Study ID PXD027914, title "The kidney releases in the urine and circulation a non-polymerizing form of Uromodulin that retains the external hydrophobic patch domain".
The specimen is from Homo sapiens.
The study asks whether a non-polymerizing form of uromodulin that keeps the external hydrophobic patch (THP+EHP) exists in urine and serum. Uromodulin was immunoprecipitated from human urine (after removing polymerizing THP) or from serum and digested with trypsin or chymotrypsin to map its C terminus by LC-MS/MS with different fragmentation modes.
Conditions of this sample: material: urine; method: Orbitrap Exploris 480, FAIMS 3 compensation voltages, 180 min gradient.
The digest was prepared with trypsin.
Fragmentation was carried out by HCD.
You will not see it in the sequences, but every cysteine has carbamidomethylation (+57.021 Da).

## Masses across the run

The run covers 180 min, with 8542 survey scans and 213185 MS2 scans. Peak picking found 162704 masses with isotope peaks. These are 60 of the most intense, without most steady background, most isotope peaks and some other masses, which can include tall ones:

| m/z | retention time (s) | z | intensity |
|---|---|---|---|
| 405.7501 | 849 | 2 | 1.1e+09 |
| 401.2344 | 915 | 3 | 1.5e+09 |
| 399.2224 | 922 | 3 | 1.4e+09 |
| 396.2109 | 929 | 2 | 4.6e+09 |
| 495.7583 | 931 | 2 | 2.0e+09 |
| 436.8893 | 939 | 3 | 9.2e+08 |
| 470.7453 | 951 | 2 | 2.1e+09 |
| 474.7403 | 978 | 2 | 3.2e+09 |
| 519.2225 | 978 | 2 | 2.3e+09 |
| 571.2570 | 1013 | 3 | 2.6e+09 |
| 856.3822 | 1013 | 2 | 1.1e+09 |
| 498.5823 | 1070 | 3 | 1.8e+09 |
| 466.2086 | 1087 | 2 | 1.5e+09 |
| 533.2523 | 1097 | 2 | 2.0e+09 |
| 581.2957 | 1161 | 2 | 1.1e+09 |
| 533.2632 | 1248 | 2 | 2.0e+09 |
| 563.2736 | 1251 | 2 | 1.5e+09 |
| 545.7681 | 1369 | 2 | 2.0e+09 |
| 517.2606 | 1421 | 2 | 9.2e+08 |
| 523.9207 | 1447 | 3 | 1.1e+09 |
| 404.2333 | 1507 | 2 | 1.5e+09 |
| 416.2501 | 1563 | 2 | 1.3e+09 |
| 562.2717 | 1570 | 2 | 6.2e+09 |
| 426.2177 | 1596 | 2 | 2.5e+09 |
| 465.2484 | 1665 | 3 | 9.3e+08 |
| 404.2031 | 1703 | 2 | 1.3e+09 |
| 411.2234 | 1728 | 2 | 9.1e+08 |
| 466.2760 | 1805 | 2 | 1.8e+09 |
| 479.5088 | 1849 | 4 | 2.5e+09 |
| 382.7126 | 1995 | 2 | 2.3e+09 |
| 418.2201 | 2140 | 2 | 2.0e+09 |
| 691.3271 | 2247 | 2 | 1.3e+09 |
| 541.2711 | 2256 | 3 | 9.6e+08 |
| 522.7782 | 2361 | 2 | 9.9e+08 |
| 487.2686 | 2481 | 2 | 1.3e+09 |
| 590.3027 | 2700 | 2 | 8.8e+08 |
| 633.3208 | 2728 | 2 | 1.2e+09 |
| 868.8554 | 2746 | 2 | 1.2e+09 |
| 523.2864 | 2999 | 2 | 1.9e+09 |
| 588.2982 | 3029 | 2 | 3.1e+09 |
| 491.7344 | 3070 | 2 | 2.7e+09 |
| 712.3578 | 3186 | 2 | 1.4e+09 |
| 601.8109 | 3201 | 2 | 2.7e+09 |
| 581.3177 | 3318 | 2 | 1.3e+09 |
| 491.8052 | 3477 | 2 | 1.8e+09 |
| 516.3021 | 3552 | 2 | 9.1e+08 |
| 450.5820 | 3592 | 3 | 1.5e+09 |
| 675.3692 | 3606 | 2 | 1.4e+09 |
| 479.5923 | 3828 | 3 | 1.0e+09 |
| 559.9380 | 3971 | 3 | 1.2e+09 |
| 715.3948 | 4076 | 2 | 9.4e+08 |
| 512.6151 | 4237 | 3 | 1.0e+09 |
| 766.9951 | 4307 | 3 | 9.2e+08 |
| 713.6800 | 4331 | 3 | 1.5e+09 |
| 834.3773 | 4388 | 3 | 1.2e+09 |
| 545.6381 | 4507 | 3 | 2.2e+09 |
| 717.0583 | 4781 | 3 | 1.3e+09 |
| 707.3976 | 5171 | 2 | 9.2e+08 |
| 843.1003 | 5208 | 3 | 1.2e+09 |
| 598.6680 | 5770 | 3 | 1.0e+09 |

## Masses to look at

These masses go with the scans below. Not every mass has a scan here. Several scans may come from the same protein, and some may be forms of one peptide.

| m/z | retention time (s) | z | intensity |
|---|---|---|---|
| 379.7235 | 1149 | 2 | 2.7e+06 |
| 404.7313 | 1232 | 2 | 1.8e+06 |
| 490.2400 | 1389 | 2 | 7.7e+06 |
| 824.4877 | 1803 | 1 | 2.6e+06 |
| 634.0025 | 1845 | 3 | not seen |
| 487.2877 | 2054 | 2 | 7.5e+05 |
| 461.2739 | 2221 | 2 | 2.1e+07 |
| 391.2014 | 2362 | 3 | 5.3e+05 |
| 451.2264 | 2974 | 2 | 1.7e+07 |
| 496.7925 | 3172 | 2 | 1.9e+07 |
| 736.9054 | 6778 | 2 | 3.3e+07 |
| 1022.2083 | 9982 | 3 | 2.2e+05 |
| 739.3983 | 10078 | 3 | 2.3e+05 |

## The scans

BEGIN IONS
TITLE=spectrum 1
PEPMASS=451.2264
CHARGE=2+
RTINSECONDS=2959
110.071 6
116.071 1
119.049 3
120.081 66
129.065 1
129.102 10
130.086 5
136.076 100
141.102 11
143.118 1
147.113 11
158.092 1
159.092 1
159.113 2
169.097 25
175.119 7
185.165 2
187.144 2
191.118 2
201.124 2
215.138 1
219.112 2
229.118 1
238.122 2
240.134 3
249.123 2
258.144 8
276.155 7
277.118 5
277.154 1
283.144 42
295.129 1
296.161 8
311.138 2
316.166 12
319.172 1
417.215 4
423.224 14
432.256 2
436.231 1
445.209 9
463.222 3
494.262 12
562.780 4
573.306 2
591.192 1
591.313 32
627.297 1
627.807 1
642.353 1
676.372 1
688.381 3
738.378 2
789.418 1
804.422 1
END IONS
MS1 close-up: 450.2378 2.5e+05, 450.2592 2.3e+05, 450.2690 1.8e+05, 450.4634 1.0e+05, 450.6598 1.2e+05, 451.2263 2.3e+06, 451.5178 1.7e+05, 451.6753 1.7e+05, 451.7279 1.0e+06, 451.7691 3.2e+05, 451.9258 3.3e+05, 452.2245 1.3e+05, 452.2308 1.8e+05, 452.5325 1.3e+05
Peak assignments: 120.081 (F immonium) | 129.102 (y1-H2O) | 130.086 (y1-NH3) | 136.076 (Y immonium) | 141.102 (internal PA-CO) | 147.113 (y1) | 169.097 (internal PA) | 191.118 (internal AF-CO) | 219.112 (internal AF) | 249.123 (internal FE-CO) | 258.144 (y2-H2O) | 276.155 (y2) | 277.118 (internal FE) | 283.144 (a2) | 296.161 (y5²⁺) | 311.138 (b2) | 316.166 (internal FPA) | 423.224 (y3) | 445.209 (internal PAFE) | 494.262 (y4) | 573.306 (y5-H2O) | 591.313 (y5) | 738.378 (y6)
Peptide candidates:
1) YFPAFEK	firm

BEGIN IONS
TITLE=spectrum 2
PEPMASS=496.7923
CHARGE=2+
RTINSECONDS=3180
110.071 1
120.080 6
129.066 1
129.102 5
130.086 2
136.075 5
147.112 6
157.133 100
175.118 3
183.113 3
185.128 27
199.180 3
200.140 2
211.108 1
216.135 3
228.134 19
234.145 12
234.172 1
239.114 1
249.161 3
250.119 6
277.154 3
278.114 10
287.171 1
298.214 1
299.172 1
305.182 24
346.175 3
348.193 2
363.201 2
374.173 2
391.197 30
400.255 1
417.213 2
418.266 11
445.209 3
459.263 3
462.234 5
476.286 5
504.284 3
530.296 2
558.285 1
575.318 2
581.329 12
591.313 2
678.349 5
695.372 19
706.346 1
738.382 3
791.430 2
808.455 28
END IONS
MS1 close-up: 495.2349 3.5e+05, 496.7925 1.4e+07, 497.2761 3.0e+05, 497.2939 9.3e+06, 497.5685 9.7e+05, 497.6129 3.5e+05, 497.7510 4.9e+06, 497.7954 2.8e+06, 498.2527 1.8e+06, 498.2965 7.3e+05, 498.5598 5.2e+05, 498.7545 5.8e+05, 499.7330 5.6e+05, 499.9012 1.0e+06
Peak assignments: 129.102 (y1-H2O) | 130.086 (y1-NH3) | 136.075 (Y immonium) | 147.112 (y1) | 157.133 (a2) | 185.128 (b2) | 200.140 (internal LN-CO) | 216.135 (y2-H2O) | 228.134 (internal LN) | 234.145 (y2) | 249.161 (internal YI-CO) | 250.119 (internal NY-CO) | 277.154 (internal YI) | 278.114 (internal NY) | 287.171 (y3-H2O) | 298.214 (b3) | 305.182 (y3) | 348.193 (y6²⁺) | 391.197 (internal LNY) | 400.255 (y4-H2O) | 418.266 (y4) | 462.234 (internal NYIA) | 504.284 (internal ILNY) | 575.318 (b5) | 581.329 (y5) | 678.349 (y6-NH3) | 695.372 (y6) | 791.430 (y7-NH3) | 808.455 (y7)
Peptide candidates:
1) AILNYIASK	firm

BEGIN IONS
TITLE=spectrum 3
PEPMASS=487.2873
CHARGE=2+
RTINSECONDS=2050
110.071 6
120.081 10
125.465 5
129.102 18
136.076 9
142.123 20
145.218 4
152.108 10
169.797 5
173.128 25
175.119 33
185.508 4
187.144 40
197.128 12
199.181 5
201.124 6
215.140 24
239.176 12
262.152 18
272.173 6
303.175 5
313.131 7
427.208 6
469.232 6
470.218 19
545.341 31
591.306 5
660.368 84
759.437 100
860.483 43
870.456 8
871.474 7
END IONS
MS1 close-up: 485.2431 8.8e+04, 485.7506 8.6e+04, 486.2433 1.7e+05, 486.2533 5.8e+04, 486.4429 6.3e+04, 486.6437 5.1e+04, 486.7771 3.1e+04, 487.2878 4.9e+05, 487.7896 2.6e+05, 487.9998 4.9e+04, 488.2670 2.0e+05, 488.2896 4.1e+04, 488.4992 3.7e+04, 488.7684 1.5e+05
Peak assignments: 173.128 (internal TV-CO) | 175.119 (y1) | 187.144 (a2) | 197.128 (b2-H2O) | 201.124 (internal TV) | 215.140 (b2) | 545.341 (y4) | 660.368 (y5) | 759.437 (y6) | 860.483 (y7)
Peptide candidates:
1) LTVDELKR	firm

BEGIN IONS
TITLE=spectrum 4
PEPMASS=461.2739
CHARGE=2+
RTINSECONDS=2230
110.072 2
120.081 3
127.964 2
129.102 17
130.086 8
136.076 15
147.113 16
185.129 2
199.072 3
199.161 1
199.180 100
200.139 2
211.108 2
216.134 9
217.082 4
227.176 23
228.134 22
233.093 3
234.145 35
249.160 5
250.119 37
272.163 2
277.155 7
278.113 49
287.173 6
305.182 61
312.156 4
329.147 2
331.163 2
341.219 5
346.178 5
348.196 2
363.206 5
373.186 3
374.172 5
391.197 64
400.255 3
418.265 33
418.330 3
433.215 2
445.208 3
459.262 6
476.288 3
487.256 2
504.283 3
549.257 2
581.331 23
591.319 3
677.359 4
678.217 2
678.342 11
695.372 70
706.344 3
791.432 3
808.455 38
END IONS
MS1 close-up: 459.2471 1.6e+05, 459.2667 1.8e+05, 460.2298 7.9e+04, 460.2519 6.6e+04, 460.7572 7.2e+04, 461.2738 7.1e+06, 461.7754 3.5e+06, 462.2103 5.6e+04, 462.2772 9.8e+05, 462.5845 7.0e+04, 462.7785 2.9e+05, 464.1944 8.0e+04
Relative to scan 2, the neutral mass is about 71.04 Da lighter. Recurring here: scan 2's y1, y2, y3, y4, y5, y6 and y7. Moved by the same mass: scan 2's b3 to 227.176 (b2 here), b5 to 504.283 (b4 here).
Peak assignments: 129.102 (y1-H2O) | 130.086 (y1-NH3) | 136.076 (Y immonium) | 147.113 (y1) | 185.129 (internal IA) | 199.180 (a2) | 200.139 (internal LN-CO) | 216.134 (y2-H2O) | 227.176 (b2) | 228.134 (internal LN) | 234.145 (y2) | 249.160 (internal YI-CO) | 250.119 (internal NY-CO) | 272.163 (internal IAS) | 277.155 (internal YI) | 278.113 (internal NY) | 287.173 (y3-H2O) | 305.182 (y3) | 341.219 (b3) | 391.197 (internal LNY) | 400.255 (y4-H2O) | 418.265 (y4) | 476.288 (a4) | 487.256 (b4-NH3) | 504.283 (b4) | 581.331 (y5) | 677.359 (y6-H2O) | 678.342 (y6-NH3) | 695.372 (y6) | 791.432 (y7-NH3) | 808.455 (y7)
Peptide candidates:
1) ILNYIASK	firm

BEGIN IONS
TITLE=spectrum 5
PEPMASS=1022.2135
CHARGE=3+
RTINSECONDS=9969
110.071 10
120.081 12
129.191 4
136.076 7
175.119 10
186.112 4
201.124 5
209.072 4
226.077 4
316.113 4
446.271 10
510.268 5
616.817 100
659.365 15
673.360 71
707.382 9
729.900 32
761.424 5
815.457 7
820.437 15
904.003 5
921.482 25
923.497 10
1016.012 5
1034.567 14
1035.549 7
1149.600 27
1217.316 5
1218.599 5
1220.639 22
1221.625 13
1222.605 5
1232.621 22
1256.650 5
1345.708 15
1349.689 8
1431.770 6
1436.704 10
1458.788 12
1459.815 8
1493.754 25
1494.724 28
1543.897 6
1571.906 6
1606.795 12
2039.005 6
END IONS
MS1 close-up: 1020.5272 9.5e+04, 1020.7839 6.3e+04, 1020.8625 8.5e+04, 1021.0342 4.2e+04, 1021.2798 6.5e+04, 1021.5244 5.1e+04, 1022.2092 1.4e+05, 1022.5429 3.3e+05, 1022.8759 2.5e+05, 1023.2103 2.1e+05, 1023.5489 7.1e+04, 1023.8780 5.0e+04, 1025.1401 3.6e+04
Peak assignments: 120.081 (F immonium) | 175.119 (y1) | 201.124 (internal SL) | 616.817 (y11²⁺) | 673.360 (y12²⁺) | 729.900 (y13²⁺) | 1232.621 (y11) | 1345.708 (y12) | 1458.788 (y13)
Peptide candidates:
1) QVKVAAAVVFFACQSLLELSCIAVADVR	tentative

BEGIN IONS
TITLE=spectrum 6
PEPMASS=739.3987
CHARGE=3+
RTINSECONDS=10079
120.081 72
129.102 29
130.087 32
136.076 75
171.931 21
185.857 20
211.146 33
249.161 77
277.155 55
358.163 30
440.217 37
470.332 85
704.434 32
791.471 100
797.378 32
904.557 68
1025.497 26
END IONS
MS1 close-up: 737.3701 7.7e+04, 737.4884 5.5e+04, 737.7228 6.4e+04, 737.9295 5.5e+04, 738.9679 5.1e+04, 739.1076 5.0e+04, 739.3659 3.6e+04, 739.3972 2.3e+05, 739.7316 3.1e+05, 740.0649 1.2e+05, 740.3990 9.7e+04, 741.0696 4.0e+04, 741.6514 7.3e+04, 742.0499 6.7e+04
Peak assignments: 120.081 (F immonium) | 129.102 (y1-H2O) | 130.087 (y1-NH3) | 136.076 (Y immonium) | 211.146 (internal PL) | 249.161 (a2) | 277.155 (b2) | 358.163 (internal VEE) | 440.217 (b3) | 470.332 (y4) | 704.434 (y6) | 791.471 (y7) | 797.378 (b6) | 904.557 (y8) | 1025.497 (b8)
Peptide candidates:
1) LYYVEELDSSLISSFPLLK	good

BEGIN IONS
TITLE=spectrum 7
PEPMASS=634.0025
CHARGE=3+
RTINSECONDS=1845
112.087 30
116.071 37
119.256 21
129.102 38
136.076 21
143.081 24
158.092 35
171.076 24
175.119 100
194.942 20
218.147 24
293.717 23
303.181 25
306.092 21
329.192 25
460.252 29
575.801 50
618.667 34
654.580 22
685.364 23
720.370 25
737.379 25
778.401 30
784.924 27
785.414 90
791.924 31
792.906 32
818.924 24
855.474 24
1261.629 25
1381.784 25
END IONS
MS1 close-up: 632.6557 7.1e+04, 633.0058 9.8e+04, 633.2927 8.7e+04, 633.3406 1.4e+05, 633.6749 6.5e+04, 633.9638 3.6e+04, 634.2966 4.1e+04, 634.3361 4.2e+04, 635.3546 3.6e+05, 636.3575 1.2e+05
Peak assignments: no assignments
Peptide candidates: unidentified

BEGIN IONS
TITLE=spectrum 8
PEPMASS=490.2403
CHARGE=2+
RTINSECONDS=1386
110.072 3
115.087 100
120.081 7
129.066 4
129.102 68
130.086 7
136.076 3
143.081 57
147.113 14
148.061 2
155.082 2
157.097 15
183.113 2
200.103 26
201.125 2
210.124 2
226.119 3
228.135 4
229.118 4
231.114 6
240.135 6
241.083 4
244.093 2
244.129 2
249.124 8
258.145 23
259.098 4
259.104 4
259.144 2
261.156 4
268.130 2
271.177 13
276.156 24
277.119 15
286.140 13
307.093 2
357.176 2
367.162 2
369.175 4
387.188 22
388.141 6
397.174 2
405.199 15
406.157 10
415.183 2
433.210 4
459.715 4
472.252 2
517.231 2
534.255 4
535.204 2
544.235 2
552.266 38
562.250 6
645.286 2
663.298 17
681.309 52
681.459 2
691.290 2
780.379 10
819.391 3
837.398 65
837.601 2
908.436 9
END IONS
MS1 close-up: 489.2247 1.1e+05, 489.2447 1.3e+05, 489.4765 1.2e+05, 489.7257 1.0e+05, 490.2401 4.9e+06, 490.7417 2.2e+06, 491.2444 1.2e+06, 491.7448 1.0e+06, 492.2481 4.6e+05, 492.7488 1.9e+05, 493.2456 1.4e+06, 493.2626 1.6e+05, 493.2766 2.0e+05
Peak assignments: 115.087 (a2) | 120.081 (F immonium) | 129.066 (internal AG) | 129.102 (y1-H2O) | 130.086 (y1-NH3) | 143.081 (b2) | 147.113 (y1) | 157.097 (internal GV) | 200.103 (b3) | 201.125 (internal VE-CO) | 228.135 (internal AGV) | 229.118 (internal VE) | 249.124 (internal EF-CO) | 258.145 (y2-H2O) | 268.130 (internal GVE-H2O) | 276.156 (y2) | 277.119 (internal EF) | 286.140 (internal GVE) | 357.176 (internal AGVE) | 387.188 (y3-H2O) | 405.199 (y3) | 406.157 (internal EFE) | 433.210 (internal GVEF) | 534.255 (y4-H2O) | 535.204 (internal EFEE) | 552.266 (y4) | 663.298 (y5-H2O) | 681.309 (y5) | 780.379 (y6) | 819.391 (y7-H2O) | 837.398 (y7) | 908.436 (y8)
Peptide candidates:
1) AAGVEFEEK	firm

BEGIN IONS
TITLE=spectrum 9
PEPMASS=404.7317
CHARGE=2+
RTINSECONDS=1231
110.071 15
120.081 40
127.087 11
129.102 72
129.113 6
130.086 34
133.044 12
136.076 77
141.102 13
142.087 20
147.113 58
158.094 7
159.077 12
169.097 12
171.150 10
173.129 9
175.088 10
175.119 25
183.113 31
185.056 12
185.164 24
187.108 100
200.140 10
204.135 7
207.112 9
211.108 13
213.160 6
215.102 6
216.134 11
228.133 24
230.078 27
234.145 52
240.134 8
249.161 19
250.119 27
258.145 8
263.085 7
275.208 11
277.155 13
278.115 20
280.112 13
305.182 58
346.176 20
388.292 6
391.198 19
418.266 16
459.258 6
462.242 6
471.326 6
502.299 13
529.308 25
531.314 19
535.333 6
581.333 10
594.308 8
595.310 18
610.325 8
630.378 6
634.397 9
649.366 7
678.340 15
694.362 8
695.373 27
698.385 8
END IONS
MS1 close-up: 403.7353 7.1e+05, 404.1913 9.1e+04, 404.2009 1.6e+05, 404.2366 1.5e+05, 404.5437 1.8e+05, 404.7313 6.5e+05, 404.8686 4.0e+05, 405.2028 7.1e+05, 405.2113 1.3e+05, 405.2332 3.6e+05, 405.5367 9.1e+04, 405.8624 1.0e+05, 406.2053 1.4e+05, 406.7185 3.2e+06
Relative to scan 4, the neutral mass is about 113.08 Da lighter. Shared peaks include scan 4's y1, y2, y3, y4, y5 and y6. Moved by the same mass: that scan's b3 to 228.133 (b2 here), b4 to 391.198 (b3 here).
Peak assignments: 129.102 (y1-H2O) | 130.086 (y1-NH3) | 136.076 (Y immonium) | 147.113 (y1) | 200.140 (a2) | 211.108 (b2-NH3) | 216.134 (y2-H2O) | 228.133 (b2) | 234.145 (y2) | 305.182 (y3) | 391.198 (b3) | 418.266 (y4) | 581.333 (y5) | 678.340 (y6-NH3) | 695.373 (y6)
Peptide candidates:
1) LNYIASK	firm

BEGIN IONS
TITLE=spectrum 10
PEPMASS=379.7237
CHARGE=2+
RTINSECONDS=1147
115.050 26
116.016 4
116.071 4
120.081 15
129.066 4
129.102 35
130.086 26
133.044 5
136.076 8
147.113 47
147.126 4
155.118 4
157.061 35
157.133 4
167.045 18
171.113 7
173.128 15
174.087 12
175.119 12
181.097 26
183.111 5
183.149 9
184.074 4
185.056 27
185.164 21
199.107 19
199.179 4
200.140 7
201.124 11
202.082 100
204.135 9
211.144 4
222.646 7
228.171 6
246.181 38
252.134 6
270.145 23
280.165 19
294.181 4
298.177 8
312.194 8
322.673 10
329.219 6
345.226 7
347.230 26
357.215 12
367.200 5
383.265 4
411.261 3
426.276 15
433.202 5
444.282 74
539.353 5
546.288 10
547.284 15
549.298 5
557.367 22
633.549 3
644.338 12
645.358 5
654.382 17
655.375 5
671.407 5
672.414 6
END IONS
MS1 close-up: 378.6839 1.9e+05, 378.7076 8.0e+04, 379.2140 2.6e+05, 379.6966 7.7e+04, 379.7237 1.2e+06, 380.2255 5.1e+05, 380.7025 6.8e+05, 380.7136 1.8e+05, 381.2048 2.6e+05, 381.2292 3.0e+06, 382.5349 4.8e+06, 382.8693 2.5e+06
Peak assignments: 129.102 (y1-H2O) | 130.086 (y1-NH3) | 147.113 (y1) | 171.113 (internal PT-CO) | 173.128 (internal TV-CO) | 174.087 (a2) | 181.097 (internal PT-H2O) | 183.111 (internal TV-H2O) | 183.149 (internal LP-CO) | 184.074 (b2-H2O) | 185.056 (b2-NH3) | 199.107 (internal PT) | 201.124 (internal TV) | 202.082 (b2) | 211.144 (internal LP) | 222.646 (y4²⁺) | 228.171 (y2-H2O) | 246.181 (y2) | 280.165 (internal PTV-H2O) | 294.181 (internal LPT-H2O) | 298.177 (internal PTV) | 312.194 (internal LPT) | 329.219 (y3-H2O) | 347.230 (y3) | 411.261 (internal LPTV) | 426.276 (y4-H2O) | 444.282 (y4) | 539.353 (y5-H2O) | 557.367 (y5) | 654.382 (y6-NH3) | 671.407 (y6)
Peptide candidates:
1) SNLPTVK	firm

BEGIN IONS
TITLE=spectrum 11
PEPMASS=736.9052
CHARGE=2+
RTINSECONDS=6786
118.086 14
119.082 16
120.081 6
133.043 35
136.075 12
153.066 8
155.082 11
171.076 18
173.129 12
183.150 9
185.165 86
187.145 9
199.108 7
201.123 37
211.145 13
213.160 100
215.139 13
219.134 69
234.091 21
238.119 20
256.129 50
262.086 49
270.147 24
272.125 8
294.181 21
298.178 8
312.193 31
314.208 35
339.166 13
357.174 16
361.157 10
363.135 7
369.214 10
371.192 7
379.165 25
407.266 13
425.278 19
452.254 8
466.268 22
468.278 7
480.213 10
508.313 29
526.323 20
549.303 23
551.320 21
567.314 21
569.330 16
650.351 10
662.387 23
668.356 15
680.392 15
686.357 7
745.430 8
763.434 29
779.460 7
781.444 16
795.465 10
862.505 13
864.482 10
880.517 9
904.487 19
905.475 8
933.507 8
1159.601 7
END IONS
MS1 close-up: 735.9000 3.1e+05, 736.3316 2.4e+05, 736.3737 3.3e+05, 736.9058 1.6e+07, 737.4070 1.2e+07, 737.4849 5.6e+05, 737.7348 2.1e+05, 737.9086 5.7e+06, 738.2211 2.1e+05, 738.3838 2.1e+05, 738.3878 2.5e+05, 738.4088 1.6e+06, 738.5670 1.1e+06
Peak assignments: 118.086 (y1) | 133.043 (C(cam) immonium) | 185.165 (a2) | 201.123 (y2-H2O) | 213.160 (b2) | 219.134 (y2) | 238.119 (internal TPG-H2O) | 256.129 (internal TPG) | 298.178 (internal VTP) | 314.208 (b3) | 361.157 (y3-H2O) | 363.135 (internal TCT) | 369.214 (internal TPGL) | 379.165 (y3) | 466.268 (internal PTPGL) | 480.213 (y4) | 567.314 (internal PTPGLT) | 779.460 (b8) | 862.505 (b9-H2O) | 880.517 (b9) | 1159.601 (y11)
Peptide candidates:
1) LVTPTPGLTLTCTV	fair
2) LVTPTGPLTLTCTV	speculative

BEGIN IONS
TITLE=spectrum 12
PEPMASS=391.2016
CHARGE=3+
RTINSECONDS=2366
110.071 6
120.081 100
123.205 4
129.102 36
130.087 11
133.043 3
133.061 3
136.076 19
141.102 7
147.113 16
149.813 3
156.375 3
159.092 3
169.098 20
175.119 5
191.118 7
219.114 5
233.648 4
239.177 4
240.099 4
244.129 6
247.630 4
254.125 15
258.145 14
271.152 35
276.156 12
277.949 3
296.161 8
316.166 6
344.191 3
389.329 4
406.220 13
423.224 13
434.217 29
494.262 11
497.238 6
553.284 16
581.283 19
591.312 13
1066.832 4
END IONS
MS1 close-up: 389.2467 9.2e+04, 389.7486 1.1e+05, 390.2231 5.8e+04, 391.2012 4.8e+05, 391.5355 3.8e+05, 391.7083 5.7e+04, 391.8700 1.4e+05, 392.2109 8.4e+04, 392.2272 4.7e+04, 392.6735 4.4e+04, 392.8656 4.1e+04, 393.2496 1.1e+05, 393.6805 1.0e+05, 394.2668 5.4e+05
Relative to scan 1, the neutral mass is about 270.14 Da heavier. Shared peaks include that scan's y1, y2, y3, y4, y5 and y5²⁺. Moved by the same mass: that scan's b2 to 581.283 (b4 here).
Peak assignments: 120.081 (F immonium) | 129.102 (y1-H2O) | 130.087 (y1-NH3) | 136.076 (Y immonium) | 141.102 (internal PA-CO) | 147.113 (y1) | 169.098 (internal PA) | 191.118 (internal AF-CO) | 219.114 (internal AF) | 254.125 (b2-NH3) | 258.145 (y2-H2O) | 271.152 (b2) | 276.156 (y2) | 296.161 (y5²⁺) | 316.166 (internal FPA) | 406.220 (a3) | 423.224 (y3) | 434.217 (b3) | 494.262 (y4) | 553.284 (a4) | 581.283 (b4) | 591.312 (y5)
Peptide candidates:
1) NRYFPAFEK	firm

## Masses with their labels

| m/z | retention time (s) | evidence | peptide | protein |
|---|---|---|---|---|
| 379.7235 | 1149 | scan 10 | SNLPTVK | GSTA1 (or a close relative) |
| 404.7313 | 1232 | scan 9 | LNYIASK | GSTA1 (or a close relative) |
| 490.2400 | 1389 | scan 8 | AAGVEFEEK | GSTA1 (or a close relative) |
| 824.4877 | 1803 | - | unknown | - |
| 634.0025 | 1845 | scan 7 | unknown | - |
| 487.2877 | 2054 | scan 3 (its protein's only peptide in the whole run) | LTVDELKR | CABP7 (rests on one peptide) |
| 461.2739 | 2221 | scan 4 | ILNYIASK | GSTA1 (or a close relative) |
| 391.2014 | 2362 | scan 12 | NRYFPAFEK | GSTA1 (or a close relative) |
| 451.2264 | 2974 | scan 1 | YFPAFEK | GSTA1 (or a close relative) |
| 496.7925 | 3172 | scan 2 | AILNYIASK | GSTA1 (or a close relative) |
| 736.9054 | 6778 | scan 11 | LVTPTPGLTLTCTV (uncertain) | - |
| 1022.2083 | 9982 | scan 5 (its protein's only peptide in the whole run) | QVKVAAAVVFFACQSLLELSCIAVADVR (uncertain) | NUP85, if the peptide is right (rests on one peptide) |
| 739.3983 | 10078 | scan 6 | LYYVEELDSSLISSFPLLK | GSTA1 (or a close relative) |

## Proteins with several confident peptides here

- Scans 1, 2, 4, 6, 8, 9, 10 and 12: 8 peptides of Glutathione S-transferase A1 (GSTA1, P08263). These scans cover residues 25-33, 70-78, 130-138, 164-182 and 189-195 of its 222 residues. Each could also come from a close relative.